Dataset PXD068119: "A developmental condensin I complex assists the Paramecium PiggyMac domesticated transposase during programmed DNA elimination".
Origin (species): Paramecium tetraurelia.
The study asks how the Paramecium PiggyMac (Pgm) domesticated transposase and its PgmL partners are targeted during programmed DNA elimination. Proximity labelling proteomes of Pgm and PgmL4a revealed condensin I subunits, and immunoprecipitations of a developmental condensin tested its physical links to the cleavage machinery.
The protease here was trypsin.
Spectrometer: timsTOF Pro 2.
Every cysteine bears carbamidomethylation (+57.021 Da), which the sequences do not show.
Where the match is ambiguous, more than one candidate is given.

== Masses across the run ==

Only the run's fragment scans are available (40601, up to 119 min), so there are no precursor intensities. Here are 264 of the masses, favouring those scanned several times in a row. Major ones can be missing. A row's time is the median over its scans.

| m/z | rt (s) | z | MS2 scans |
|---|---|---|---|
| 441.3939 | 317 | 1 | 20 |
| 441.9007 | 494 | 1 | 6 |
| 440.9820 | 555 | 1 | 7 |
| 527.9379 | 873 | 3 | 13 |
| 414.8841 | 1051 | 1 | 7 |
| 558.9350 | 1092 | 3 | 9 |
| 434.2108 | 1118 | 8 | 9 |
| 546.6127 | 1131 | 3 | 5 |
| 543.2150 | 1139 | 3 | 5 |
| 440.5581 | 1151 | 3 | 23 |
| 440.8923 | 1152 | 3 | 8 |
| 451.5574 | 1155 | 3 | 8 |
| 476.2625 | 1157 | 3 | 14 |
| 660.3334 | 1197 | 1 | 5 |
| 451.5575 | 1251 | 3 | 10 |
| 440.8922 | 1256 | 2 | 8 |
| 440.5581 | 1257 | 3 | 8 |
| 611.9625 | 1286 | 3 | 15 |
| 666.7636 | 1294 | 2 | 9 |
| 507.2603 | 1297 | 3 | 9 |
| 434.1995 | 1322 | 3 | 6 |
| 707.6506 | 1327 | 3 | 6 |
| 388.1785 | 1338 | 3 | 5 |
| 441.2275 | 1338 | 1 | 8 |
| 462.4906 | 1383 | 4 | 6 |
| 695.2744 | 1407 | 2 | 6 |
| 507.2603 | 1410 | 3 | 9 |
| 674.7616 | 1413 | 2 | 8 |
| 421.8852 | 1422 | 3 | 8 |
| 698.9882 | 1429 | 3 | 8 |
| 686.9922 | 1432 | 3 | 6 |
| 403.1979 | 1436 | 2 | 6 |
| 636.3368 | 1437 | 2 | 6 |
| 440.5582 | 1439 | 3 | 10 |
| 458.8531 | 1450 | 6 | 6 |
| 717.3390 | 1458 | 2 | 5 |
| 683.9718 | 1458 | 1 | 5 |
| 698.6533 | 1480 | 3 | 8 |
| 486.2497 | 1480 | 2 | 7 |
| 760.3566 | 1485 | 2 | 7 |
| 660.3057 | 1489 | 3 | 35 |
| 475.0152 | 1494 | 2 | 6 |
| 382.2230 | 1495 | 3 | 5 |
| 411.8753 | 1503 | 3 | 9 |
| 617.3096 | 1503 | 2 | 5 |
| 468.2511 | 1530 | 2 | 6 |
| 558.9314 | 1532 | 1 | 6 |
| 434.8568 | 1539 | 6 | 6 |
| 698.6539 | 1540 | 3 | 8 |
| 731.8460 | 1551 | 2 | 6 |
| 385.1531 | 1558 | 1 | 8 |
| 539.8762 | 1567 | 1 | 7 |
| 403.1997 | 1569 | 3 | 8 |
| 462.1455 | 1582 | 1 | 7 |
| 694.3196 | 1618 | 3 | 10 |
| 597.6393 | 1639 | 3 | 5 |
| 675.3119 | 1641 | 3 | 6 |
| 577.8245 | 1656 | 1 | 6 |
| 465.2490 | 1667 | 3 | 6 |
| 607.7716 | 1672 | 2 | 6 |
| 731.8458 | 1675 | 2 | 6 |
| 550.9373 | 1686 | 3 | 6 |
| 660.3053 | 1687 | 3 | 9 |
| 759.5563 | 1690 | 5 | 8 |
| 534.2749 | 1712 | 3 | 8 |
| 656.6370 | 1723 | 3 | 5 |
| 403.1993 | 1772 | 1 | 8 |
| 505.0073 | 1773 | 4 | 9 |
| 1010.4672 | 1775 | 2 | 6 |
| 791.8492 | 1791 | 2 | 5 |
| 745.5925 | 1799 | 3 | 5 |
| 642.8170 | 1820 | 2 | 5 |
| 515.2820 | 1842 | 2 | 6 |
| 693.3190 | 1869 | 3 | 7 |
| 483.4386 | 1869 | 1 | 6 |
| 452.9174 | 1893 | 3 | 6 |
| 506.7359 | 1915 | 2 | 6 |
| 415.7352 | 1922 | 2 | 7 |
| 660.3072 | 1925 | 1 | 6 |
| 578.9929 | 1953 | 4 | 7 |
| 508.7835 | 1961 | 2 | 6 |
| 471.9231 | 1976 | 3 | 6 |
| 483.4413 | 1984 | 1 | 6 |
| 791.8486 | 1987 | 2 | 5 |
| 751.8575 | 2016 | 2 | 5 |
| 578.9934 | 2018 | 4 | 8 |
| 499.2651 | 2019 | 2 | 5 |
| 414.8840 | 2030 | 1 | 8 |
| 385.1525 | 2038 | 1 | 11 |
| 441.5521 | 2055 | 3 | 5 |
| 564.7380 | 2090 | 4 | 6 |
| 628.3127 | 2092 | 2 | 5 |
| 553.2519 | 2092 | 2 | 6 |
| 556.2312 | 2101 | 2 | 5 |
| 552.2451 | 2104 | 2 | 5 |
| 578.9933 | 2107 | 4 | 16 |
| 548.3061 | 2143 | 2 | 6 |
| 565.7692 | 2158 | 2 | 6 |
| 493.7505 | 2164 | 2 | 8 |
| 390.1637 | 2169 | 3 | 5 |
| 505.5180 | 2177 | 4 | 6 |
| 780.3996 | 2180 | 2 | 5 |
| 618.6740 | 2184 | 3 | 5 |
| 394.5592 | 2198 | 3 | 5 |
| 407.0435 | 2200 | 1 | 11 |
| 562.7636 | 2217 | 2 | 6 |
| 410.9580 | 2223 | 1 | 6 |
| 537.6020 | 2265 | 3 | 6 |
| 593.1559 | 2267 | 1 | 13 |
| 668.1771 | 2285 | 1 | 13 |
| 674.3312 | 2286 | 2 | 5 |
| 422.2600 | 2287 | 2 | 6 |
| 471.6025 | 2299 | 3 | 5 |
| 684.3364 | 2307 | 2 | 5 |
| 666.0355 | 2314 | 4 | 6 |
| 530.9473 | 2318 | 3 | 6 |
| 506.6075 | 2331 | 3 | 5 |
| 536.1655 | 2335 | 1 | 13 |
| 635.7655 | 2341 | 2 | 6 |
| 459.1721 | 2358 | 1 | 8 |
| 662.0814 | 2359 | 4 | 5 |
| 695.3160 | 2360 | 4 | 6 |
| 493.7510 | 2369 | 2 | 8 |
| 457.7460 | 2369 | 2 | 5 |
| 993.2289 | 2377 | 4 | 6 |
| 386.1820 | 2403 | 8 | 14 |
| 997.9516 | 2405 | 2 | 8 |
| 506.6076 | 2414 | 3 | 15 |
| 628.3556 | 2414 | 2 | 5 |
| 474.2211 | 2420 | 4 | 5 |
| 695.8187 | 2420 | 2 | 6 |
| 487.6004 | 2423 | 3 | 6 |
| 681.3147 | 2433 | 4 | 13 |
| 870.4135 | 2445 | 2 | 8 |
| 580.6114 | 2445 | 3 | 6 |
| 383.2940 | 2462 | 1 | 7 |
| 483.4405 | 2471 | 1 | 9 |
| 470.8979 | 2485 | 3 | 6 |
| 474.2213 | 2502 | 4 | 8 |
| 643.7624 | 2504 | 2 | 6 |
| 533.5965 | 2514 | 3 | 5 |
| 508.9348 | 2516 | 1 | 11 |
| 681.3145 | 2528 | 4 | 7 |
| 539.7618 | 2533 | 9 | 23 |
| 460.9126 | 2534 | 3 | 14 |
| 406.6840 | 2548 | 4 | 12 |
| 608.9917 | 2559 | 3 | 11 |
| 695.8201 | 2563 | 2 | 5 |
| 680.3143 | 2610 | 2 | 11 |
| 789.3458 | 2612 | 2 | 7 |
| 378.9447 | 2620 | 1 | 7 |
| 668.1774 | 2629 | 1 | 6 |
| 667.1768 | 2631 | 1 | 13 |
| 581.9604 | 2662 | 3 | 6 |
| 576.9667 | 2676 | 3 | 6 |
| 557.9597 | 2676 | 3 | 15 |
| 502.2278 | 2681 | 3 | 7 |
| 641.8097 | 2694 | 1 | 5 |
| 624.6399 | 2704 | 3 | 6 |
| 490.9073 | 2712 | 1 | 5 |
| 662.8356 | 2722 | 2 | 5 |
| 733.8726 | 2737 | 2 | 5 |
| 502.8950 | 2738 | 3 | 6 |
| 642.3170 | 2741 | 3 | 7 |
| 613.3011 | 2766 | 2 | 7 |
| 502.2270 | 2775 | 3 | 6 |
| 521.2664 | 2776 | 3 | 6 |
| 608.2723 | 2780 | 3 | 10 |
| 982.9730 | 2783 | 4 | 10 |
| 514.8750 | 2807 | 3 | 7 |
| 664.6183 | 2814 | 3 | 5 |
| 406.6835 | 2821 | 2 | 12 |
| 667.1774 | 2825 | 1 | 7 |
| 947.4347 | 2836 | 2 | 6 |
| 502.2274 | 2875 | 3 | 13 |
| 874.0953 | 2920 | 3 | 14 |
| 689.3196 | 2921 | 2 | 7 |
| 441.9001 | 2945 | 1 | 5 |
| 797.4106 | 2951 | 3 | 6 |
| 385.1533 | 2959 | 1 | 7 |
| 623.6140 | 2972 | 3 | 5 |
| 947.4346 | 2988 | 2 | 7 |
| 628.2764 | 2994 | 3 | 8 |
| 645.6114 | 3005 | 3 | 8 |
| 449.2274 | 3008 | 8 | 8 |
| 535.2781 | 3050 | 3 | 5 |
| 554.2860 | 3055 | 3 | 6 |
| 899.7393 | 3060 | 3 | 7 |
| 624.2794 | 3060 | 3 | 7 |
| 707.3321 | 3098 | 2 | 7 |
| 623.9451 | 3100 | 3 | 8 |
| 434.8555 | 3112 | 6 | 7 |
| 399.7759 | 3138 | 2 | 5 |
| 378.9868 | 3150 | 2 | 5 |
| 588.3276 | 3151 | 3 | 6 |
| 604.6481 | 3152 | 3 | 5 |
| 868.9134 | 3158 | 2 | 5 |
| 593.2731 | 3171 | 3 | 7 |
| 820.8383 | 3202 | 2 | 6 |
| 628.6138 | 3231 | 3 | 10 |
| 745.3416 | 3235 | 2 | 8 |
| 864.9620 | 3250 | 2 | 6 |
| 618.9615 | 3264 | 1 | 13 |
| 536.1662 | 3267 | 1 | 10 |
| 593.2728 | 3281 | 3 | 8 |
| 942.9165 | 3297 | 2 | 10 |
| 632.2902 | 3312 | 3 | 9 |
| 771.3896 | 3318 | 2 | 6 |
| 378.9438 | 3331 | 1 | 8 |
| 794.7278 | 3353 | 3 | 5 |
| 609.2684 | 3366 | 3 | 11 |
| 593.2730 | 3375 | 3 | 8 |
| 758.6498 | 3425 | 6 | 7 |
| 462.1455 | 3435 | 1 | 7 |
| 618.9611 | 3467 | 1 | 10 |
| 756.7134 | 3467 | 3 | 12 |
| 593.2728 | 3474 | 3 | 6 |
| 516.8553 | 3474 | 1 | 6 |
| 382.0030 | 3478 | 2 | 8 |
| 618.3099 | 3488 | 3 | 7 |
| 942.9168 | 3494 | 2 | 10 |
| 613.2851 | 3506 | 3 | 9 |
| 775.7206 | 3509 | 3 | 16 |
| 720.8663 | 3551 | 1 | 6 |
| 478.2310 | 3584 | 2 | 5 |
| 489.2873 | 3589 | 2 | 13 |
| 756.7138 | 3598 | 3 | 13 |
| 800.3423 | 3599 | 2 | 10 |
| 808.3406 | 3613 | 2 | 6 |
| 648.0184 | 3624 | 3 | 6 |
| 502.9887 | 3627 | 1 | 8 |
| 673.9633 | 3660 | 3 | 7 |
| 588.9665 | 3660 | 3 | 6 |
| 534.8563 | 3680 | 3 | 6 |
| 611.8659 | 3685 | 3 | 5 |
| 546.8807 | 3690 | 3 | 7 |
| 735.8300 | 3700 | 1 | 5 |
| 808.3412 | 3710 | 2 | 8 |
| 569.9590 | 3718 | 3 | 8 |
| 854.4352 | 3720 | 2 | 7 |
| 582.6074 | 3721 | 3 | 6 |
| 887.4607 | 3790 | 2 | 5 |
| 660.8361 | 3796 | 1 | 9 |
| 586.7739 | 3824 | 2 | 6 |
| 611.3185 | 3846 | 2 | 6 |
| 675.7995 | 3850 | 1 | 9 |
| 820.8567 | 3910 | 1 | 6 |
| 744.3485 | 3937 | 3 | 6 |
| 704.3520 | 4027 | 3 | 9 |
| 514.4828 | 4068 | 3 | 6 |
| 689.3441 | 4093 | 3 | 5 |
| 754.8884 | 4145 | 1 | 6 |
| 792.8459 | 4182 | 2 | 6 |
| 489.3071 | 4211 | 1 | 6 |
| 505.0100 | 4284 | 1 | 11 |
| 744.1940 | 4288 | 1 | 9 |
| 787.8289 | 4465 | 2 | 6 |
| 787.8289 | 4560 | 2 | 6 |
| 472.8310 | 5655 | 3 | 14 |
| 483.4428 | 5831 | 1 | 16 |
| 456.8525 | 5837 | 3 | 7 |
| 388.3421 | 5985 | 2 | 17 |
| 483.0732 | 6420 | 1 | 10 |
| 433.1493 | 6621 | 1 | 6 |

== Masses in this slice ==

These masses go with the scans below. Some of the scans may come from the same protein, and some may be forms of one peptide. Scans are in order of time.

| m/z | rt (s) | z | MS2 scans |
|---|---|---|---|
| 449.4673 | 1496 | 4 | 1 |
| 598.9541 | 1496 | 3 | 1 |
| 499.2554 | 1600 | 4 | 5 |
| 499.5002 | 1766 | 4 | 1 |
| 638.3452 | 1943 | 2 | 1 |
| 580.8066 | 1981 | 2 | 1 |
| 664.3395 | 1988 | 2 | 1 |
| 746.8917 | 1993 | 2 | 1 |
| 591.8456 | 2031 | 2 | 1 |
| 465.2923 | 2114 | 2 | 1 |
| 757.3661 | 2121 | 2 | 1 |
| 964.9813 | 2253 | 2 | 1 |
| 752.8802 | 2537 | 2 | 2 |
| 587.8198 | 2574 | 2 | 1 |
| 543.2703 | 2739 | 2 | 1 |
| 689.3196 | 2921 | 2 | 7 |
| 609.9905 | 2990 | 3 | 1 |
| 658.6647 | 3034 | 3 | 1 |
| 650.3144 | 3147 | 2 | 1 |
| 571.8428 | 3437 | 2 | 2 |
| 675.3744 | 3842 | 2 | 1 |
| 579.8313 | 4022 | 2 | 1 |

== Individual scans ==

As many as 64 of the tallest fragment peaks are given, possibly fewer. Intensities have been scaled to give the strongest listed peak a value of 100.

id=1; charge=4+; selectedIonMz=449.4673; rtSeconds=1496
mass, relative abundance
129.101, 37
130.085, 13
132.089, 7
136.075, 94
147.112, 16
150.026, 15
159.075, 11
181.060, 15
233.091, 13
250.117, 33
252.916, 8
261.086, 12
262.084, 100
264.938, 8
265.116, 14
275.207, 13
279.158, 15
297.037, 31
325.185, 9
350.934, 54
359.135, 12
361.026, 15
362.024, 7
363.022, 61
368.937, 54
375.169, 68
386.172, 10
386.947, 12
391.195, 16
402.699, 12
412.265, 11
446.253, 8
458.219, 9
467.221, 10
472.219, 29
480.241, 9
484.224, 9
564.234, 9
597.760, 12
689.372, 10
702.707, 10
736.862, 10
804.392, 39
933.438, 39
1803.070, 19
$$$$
Shortlist:
1. NM(+15.99)IPINYEDNYHKK - very high, 99%
From: PiggyBac transposable element-derived protein domain-containing protein (GSPATT00018551001, A0DMT0)
Fragment ions: 262.084 b2 | 136.075 Imm-Y | 375.169 b3 | 804.392 y6 | 933.438 y7 | 129.101 y1-H2O | 472.219 b4 | 391.195 int(INY) | 147.112 y1 | 130.085 y1-NH3 | 275.207 y2 | 402.699 y6++ | 412.265 y3 | 689.372 y5 | 467.221 y7++ | 458.219 y7-H2O++ | 325.185 int(PIN)

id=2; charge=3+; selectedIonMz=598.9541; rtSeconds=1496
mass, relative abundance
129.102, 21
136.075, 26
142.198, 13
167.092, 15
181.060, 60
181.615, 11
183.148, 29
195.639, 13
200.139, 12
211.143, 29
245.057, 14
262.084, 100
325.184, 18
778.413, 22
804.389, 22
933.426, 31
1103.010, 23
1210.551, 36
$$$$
The same neutral mass as scan 1, at another charge and at about the same time. Shared peaks include scan 1's b2, y6 and y7.
Shortlist:
1. NM(+15.99)IPINYEDNYHKK - high, 90%
From: PiggyBac transposable element-derived protein domain-containing protein (GSPATT00018551001, A0DMT0)
Fragment ions: 262.084 b2 | 1210.551 y9 | 933.426 y7 | 183.148 int(IP-CO) | 211.143 int(IP) | 136.075 Imm-Y | 804.389 y6 | 129.102 y1-H2O | 325.184 int(PIN) | 245.057 b2-NH3

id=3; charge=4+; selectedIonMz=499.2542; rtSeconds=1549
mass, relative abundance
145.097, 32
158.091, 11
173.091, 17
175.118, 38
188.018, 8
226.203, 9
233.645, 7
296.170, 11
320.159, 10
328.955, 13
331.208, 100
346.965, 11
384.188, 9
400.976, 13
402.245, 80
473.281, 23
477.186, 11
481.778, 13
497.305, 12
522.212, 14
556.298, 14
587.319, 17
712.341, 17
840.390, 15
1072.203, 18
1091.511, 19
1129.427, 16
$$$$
Shortlist:
1. TAFVHALTHNGNSGNAAGVR - high, 90%
From: Profilin (GSPATT00026934001, A0EH19)
Fragment ions: 331.208 y3 | 402.245 y4 | 175.118 y1 | 145.097 a2 | 473.281 y5 | 173.091 b2 | 587.319 y6 | 158.091 y1-NH3 | 320.159 b3

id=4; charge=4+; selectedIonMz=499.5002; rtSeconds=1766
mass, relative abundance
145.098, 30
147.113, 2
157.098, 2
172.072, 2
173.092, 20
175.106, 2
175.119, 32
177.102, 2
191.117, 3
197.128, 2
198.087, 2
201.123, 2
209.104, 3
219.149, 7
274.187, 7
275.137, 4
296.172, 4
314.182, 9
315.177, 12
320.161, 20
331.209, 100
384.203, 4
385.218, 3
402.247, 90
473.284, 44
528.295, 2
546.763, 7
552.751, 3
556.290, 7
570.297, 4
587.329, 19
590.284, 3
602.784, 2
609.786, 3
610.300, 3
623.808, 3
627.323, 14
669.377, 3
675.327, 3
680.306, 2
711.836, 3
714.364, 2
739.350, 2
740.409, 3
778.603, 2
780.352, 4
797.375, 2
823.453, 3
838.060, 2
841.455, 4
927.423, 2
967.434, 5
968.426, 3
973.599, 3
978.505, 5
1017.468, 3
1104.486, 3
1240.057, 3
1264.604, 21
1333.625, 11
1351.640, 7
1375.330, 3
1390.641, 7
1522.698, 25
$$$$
Against scan 3, this peptide measures about 0.98 Da heavier. The peaks in common include scan 3's b2, b3, y1, y3, y4, y5 and y6.
Shortlist:
1. TAFVHALTHN(+0.98)GNSGNAAGVR - moderate, 70%
2. TAFVHALTHNGN(+0.98)SGNAAGVR - very low, 25%
The peaks do not settle the modification site.
From: Profilin (GSPATT00026934001, A0EH19)
Fragment ions, taking the likeliest candidate: 331.209 y3 | 402.247 y4 | 473.284 y5 | 175.119 y1 | 145.098 a2 | 1522.698 b15 | 1264.604 b12 | 320.161 b3 | 173.092 b2 | 587.329 y6 | 627.323 b6 | 1333.625 b13-H2O | 314.182 y3-NH3 | 556.290 b5 | 1390.641 b14-H2O | 1351.640 b13 | 274.187 y2 | 978.505 b9 | 570.297 y6-NH3 | 841.455 b8 | 384.203 int(FVH) | 711.836 y15-NH3++ | 209.104 int(HA) | 1017.468 y11 | 740.409 b7 | 385.218 y4-NH3 | 623.808 b12-H2O++ | 823.453 b8-H2O | 797.375 b16++ | 157.098 int(GV) | 528.295 a5 | 172.072 int(GN)

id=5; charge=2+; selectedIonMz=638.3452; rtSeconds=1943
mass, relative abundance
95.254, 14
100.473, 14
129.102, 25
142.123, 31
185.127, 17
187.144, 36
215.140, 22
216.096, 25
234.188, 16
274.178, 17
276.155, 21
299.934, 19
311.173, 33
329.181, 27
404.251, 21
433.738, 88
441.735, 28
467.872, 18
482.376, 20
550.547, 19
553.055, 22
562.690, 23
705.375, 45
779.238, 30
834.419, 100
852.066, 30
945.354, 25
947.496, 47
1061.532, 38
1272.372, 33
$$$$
Shortlist:
1. LTNLETNTIEK - very high, 99%
From: Anaphase-promoting complex subunit 4 WD40 domain-containing protein (GSPATT00003940001, A0ECQ4)
Fragment ions: 834.419 y7 | 947.496 y8 | 705.375 y6 | 1061.532 y9 | 187.144 a2 | 311.173 b3-H2O | 329.181 b3 | 216.096 int(TN) | 129.102 y1-H2O | 215.140 b2 | 276.155 y2

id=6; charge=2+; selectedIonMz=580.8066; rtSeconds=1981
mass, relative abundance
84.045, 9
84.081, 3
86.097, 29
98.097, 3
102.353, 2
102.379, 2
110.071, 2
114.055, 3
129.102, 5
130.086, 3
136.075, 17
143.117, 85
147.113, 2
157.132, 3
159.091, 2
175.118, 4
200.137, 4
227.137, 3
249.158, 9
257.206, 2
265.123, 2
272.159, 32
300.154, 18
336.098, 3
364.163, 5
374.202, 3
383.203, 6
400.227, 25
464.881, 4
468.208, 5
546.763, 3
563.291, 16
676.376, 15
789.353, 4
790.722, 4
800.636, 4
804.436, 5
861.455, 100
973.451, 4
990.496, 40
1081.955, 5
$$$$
Shortlist: no reliable match

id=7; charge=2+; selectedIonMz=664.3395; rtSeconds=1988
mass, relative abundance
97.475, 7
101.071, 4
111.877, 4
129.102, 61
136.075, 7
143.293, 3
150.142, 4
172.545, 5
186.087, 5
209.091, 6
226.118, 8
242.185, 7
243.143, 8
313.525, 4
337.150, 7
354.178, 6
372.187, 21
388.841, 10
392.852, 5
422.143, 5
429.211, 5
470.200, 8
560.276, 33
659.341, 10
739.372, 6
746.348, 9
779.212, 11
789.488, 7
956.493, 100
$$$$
Shortlist:
1. NKEPIYLCYK - moderate, 75%
From: PiggyBac transposable element-derived protein domain-containing protein (GSPATT00018551001, A0DMT0), if the peptide is right
Fragment ions: 956.493 y7 | 129.102 y1-H2O | 372.187 b3 | 746.348 y5 | 226.118 b2-NH3 | 243.143 b2 | 470.200 y3 | 136.075 Imm-Y | 354.178 b3-H2O

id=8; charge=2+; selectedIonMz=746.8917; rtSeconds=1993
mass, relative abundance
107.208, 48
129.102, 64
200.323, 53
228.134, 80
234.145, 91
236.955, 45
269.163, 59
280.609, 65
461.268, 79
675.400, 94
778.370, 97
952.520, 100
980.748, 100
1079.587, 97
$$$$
Shortlist:
1. INGQQNYTIQVSK - high, 90%
From: Uncharacterized protein (GSPATT00020163001, A0DTW3)
Fragment ions: 952.520 y8 | 675.400 y6 | 234.145 y2 | 228.134 b2 | 461.268 y4 | 129.102 y1-H2O

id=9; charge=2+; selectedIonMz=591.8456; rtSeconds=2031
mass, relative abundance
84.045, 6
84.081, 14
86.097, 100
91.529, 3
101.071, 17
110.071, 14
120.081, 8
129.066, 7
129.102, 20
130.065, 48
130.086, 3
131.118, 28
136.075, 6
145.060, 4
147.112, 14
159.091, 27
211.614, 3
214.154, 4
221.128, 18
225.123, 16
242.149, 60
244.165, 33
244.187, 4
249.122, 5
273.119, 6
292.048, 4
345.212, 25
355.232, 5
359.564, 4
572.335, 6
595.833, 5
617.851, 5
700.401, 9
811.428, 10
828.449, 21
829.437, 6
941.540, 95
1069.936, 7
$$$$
Shortlist:
1. IQIQQNITPK - very high, 99%
From: Uncharacterized protein (GSPATT00020163001, A0DTW3)
Fragment ions: 86.097 Imm-L/I | 941.540 y8 | 242.149 b2 | 244.165 y2 | 345.212 y3 | 828.449 y7 | 129.102 y1-H2O | 101.071 Imm-Q | 225.123 b2-NH3 | 147.112 y1 | 84.081 Imm-K-NH3 | 811.428 y7-NH3 | 700.401 y6 | 84.045 Imm-Q-NH3 | 572.335 y5 | 355.232 b3 | 214.154 a2 | 130.086 y1-NH3

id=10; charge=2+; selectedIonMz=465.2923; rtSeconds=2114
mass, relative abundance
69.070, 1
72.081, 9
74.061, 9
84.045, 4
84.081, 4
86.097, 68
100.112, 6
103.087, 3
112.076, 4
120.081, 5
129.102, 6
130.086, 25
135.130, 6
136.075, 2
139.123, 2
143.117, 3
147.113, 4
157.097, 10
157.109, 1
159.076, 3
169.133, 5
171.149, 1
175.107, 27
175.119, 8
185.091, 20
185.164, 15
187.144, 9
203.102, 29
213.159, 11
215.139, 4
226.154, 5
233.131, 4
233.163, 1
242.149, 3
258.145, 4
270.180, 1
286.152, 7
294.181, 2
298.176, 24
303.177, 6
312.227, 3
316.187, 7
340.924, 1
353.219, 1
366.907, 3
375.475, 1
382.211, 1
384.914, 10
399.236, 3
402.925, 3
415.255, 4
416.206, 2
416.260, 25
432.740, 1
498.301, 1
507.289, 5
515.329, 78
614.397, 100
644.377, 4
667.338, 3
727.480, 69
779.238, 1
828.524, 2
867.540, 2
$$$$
Shortlist:
1. TTIVVIQR - very high, 99%
From: PiggyBac transposable element-derived protein domain-containing protein (GSPATT00018551001, A0DMT0)
Fragment ions: 614.397 y5 | 515.329 y4 | 727.480 y6 | 86.097 Imm-L/I | 203.102 b2 | 175.107 a2 | 416.260 y3 | 298.176 b3-H2O | 185.091 b2-H2O | 185.164 int(IV-CO) | 213.159 int(IV) | 74.061 a1 | 72.081 Imm-V | 187.144 int(TI-CO) | 175.119 y1 | 286.152 y2-NH3 | 316.187 b3 | 303.177 y2 | 415.255 b4 | 215.139 int(TI) | 84.045 Imm-Q-NH3 | 399.236 y3-NH3 | 312.227 int(IVV) | 242.149 int(IQ) | 828.524 y7 | 498.301 y4-NH3 | 157.109 y1-H2O

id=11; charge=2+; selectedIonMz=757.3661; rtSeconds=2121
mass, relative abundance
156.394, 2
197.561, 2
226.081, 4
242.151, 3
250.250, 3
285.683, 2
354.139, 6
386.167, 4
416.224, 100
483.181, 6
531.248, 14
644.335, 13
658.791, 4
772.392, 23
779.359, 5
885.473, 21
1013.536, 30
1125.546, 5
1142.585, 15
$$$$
Shortlist:
1. ENQEQLQLDPGSR - very high, 99%
From: Uncharacterized protein (GSPATT00013763001, A0D5L6)
Fragment ions: 416.224 y4 | 1013.536 y9 | 772.392 y7 | 885.473 y8 | 1142.585 y10 | 531.248 y5 | 644.335 y6 | 354.139 b3-H2O | 483.181 b4-H2O | 1125.546 y10-NH3 | 226.081 b2-H2O | 386.167 int(QEQ) | 242.151 int(QL)

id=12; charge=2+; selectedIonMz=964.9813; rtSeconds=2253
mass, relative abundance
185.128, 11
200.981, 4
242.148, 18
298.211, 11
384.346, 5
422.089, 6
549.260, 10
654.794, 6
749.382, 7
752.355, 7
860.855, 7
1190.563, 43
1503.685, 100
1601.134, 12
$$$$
Shortlist:
1. IAIQPSEPENTSINSNSK - high, 90%
From: PiggyBac transposable element-derived protein domain-containing protein (GSPATT00018551001, A0DMT0)
Fragment ions: 1503.685 y14 | 1190.563 y11 | 242.148 int(IQ) | 185.128 b2 | 298.211 b3 | 549.260 y5 | 752.355 y14++ | 749.382 y7

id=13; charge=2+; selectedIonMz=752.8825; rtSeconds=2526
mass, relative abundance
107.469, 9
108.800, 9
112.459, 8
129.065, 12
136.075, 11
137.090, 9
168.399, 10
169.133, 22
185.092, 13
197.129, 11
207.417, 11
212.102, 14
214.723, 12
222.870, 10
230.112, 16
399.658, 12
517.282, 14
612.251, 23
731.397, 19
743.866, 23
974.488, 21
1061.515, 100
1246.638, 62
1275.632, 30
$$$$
Shortlist:
1. QTTISNETIDNLR - high, 90%
From: Uncharacterized protein (GSPATT00016210001, A0DEB7)
Fragment ions: 1061.515 y9 | 1275.632 y11 | 743.866 precursor-H2O++ | 974.488 y8 | 731.397 y6 | 230.112 b2 | 212.102 b2-H2O | 517.282 y4

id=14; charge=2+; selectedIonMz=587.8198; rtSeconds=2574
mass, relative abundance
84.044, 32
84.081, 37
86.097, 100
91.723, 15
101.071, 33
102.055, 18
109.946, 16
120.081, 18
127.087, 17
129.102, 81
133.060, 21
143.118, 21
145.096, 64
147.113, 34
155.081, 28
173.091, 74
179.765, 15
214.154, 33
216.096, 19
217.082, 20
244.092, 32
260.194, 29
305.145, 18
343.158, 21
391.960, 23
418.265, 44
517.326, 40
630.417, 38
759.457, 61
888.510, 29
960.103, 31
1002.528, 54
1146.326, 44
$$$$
Shortlist:
1. ATDQEIVSALK - very high, 99%
From: Succinate--CoA ligase [ADP-forming] subunit beta, mitochondrial (GSPATT00017703001, A0DJZ2)
Fragment ions: 86.097 Imm-L/I | 129.102 y1-H2O | 173.091 b2 | 145.096 a2 | 759.457 y7 | 1002.528 y9 | 418.265 y4 | 517.326 y5 | 630.417 y6 | 84.081 Imm-K-NH3 | 147.113 y1 | 101.071 Imm-Q | 244.092 int(DQ) | 84.044 Imm-E-H2O | 260.194 y2 | 155.081 b2-H2O | 217.082 int(TD) | 216.096 int(DQ-CO) | 102.055 Imm-E

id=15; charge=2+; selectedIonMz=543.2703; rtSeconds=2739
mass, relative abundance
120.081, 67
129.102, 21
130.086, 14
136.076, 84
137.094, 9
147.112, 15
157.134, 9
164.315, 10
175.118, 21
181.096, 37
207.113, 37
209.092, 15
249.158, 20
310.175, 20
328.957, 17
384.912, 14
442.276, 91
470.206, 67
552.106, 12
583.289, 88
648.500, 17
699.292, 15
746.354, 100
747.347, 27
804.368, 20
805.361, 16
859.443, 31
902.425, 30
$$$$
Shortlist:
1. EPIYLCYK - very high, 99%
From: PiggyBac transposable element-derived protein domain-containing protein (GSPATT00018551001, A0DMT0)
Fragment ions: 746.354 y5 | 583.289 y4 | 136.076 Imm-Y | 470.206 y3 | 859.443 y6 | 129.102 y1-H2O | 310.175 y2 | 147.112 y1 | 209.092 b2-H2O | 130.086 y1-NH3

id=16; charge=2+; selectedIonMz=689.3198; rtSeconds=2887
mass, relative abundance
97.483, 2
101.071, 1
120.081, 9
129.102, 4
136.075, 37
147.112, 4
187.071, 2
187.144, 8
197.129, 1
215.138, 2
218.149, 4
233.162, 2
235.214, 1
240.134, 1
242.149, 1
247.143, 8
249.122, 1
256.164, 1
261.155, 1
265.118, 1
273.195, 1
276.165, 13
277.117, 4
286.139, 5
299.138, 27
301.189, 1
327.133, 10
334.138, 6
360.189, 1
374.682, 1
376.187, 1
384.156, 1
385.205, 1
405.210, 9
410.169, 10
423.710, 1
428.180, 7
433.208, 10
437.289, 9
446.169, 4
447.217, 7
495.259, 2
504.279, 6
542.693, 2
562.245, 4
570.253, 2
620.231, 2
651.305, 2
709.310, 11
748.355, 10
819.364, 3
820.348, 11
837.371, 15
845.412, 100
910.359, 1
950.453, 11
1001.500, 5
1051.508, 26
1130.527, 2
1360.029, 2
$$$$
Shortlist:
1. YYTIQFDNDAK - moderate, 80%
From: a variant or close relative of Profilin (GSPATT00026934001, A0EH19), if the peptide is right
Fragment ions: 136.075 Imm-Y | 299.138 a2 | 1051.508 y9 | 837.371 y7 | 820.348 y7-NH3 | 709.310 y6 | 950.453 y8 | 327.133 b2 | 410.169 b3-H2O | 120.081 Imm-F | 187.144 int(TI-CO) | 428.180 b3 | 447.217 y4 | 562.245 y5 | 129.102 y1-H2O | 218.149 y2 | 147.112 y1 | 819.364 y7-H2O | 651.305 b5-H2O | 187.071 int(DA) | 215.138 int(TI) | 265.118 int(YT) | 242.149 int(IQ) | 101.071 Imm-Q | 197.129 int(TI-H2O)

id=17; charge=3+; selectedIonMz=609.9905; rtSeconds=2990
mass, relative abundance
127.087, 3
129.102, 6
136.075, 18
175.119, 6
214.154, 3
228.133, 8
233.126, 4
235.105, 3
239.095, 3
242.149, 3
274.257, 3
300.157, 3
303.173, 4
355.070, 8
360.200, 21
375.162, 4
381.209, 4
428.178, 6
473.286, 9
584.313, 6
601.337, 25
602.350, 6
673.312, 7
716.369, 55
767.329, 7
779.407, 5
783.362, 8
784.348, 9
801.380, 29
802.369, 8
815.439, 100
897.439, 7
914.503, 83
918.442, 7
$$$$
Shortlist:
1. LNTETNQIVVDQIGQR - very high, 99%
From: a variant or close relative of ADF-H domain-containing protein (GSPATT00024905001, A0EA56)
Fragment ions: 815.439 y7 | 914.503 y8 | 716.369 y6 | 801.380 b7 | 601.337 y5 | 360.200 y3 | 784.348 b7-NH3 | 473.286 y4 | 783.362 b7-H2O | 228.133 b2 | 897.439 b8-NH3 | 673.312 b6 | 584.313 y5-NH3 | 175.119 y1 | 303.173 y2 | 242.149 int(QI) | 214.154 int(QI-CO)

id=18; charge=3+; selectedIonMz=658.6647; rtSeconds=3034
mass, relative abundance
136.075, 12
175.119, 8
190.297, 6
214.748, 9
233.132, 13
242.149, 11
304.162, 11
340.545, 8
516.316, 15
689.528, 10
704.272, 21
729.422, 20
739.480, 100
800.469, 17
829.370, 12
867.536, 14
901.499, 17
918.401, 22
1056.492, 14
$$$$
Shortlist:
1. DKEESDIQQTANVLVER - high, 90%
From: Uncharacterized protein (GSPATT00013763001, A0D5L6)
Fragment ions: 704.272 b6 | 729.422 y6 | 901.499 y8 | 800.469 y7 | 516.316 y4 | 304.162 y2 | 175.119 y1

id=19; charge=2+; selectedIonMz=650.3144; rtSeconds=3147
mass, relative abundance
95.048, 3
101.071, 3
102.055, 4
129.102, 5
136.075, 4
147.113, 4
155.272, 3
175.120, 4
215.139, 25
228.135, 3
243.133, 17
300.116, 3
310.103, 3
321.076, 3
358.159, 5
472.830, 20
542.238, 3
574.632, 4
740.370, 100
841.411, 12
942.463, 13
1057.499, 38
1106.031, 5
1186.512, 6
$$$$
Shortlist:
1. IEDTTPSSFFR - very high, 99%
From: PiggyBac transposable element-derived protein domain-containing protein (GSPATT00018551001, A0DMT0)
Fragment ions: 740.370 y6 | 1057.499 y9 | 215.139 a2 | 243.133 b2 | 942.463 y8 | 841.411 y7 | 358.159 b3 | 102.055 Imm-E | 175.120 y1 | 542.238 b5-H2O

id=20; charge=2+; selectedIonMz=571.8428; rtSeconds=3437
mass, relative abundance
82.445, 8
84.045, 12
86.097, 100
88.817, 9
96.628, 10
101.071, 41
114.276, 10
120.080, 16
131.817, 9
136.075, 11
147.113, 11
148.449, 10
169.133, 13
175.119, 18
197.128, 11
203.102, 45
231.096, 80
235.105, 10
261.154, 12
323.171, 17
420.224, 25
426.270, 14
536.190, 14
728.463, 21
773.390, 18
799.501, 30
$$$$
Shortlist:
1. TELALQLINK - very high, 99%
From: PiggyBac transposable element-derived protein domain-containing protein (GSPATT00018551001, A0DMT0)
Fragment ions: 86.097 Imm-L/I | 231.096 b2 | 203.102 a2 | 101.071 Imm-Q | 799.501 y7 | 728.463 y6 | 426.270 int(LALQ) | 261.154 y2 | 84.045 Imm-E-H2O | 147.113 y1

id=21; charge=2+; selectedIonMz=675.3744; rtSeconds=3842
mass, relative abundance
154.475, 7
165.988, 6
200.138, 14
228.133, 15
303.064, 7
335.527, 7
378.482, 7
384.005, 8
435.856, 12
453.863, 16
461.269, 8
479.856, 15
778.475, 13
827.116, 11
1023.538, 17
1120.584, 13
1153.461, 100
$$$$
Shortlist:
1. NLVSQYLALNSK - high, 90%
From: RING-type domain-containing protein (GSPATT00018723001, A0DNA1)
Fragment ions: 1023.538 y9 | 228.133 b2 | 200.138 a2 | 461.269 y4

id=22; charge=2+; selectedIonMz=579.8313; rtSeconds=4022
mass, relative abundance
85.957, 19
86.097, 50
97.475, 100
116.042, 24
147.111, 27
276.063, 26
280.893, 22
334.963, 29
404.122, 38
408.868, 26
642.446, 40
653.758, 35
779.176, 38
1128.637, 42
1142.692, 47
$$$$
Shortlist:
1. CDQIVLGLLK - high, 90%
From: Succinate--CoA ligase [ADP-forming] subunit beta, mitochondrial (GSPATT00017703001, A0DJZ2)
Fragment ions: 86.097 Imm-L/I | 642.446 y6 | 404.122 b3 | 147.111 y1 | 276.063 b2

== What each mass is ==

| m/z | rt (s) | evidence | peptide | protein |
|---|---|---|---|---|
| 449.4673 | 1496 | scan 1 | NM(+15.99)IPINYEDNYHKK | PiggyBac transposable element-derived protein domain-containing protein (A0DMT0) |
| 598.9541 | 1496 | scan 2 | NM(+15.99)IPINYEDNYHKK | PiggyBac transposable element-derived protein domain-containing protein (A0DMT0) |
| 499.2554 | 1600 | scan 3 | TAFVHALTHNGNSGNAAGVR | Profilin (A0EH19) |
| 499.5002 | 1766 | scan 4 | TAFVHALTHN(+0.98)GNSGNAAGVR (site uncertain) | Profilin (A0EH19) |
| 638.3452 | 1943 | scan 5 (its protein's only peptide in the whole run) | LTNLETNTIEK | Anaphase-promoting complex subunit 4 WD40 domain-containing protein (A0ECQ4) (rests on one peptide) |
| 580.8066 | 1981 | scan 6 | unknown | - |
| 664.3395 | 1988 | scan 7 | NKEPIYLCYK (uncertain) | PiggyBac transposable element-derived protein domain-containing protein (A0DMT0), if the peptide is right |
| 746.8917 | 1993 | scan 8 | INGQQNYTIQVSK | Uncharacterized protein (A0DTW3) |
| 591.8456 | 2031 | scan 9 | IQIQQNITPK | Uncharacterized protein (A0DTW3) |
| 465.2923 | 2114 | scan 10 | TTIVVIQR | PiggyBac transposable element-derived protein domain-containing protein (A0DMT0) |
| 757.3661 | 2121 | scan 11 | ENQEQLQLDPGSR | Uncharacterized protein (A0D5L6) |
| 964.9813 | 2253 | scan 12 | IAIQPSEPENTSINSNSK | PiggyBac transposable element-derived protein domain-containing protein (A0DMT0) |
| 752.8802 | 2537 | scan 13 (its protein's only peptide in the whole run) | QTTISNETIDNLR | Uncharacterized protein (A0DEB7) (rests on one peptide) |
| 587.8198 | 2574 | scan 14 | ATDQEIVSALK | Succinate--CoA ligase [ADP-forming] subunit beta, mitochondrial (A0DJZ2) |
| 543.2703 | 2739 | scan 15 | EPIYLCYK | PiggyBac transposable element-derived protein domain-containing protein (A0DMT0) |
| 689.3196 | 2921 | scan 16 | YYTIQFDNDAK (uncertain) | a variant or close relative of Profilin (A0EH19), if the peptide is right |
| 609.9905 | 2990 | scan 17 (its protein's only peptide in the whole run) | LNTETNQIVVDQIGQR | a variant or close relative of ADF-H domain-containing protein (A0EA56) (rests on one peptide) |
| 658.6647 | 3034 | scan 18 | DKEESDIQQTANVLVER | Uncharacterized protein (A0D5L6) |
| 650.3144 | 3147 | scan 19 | IEDTTPSSFFR | PiggyBac transposable element-derived protein domain-containing protein (A0DMT0) |
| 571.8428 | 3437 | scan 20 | TELALQLINK | PiggyBac transposable element-derived protein domain-containing protein (A0DMT0) |
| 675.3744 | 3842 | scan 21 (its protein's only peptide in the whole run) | NLVSQYLALNSK | RING-type domain-containing protein (A0DNA1) (rests on one peptide) |
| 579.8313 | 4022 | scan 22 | CDQIVLGLLK | Succinate--CoA ligase [ADP-forming] subunit beta, mitochondrial (A0DJZ2) |

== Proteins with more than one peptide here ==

- Scans 1, 2, 10, 12, 15, 19 and 20: 6 peptides of PiggyBac transposable element-derived protein domain-containing protein (GSPATT00018551001, A0DMT0). These scans cover residues 282-292, 640-647, 680-697, 724-733 and 882-903 of its 993 residues. Scan 7 may belong here too.
- Scans 8 and 9: 2 peptides of Uncharacterized protein (GSPATT00020163001, A0DTW3). These scans cover residues 154-166 and 204-213 of its 269 residues.
- Scans 11 and 18: 2 peptides of Uncharacterized protein (GSPATT00013763001, A0D5L6). These scans cover residues 277-293 and 310-322 of its 693 residues.
- Scans 14 and 22: 2 peptides of Succinate--CoA ligase [ADP-forming] subunit beta, mitochondrial (GSPATT00017703001, A0DJZ2). These scans cover residues 320-330 and 352-361 of its 429 residues.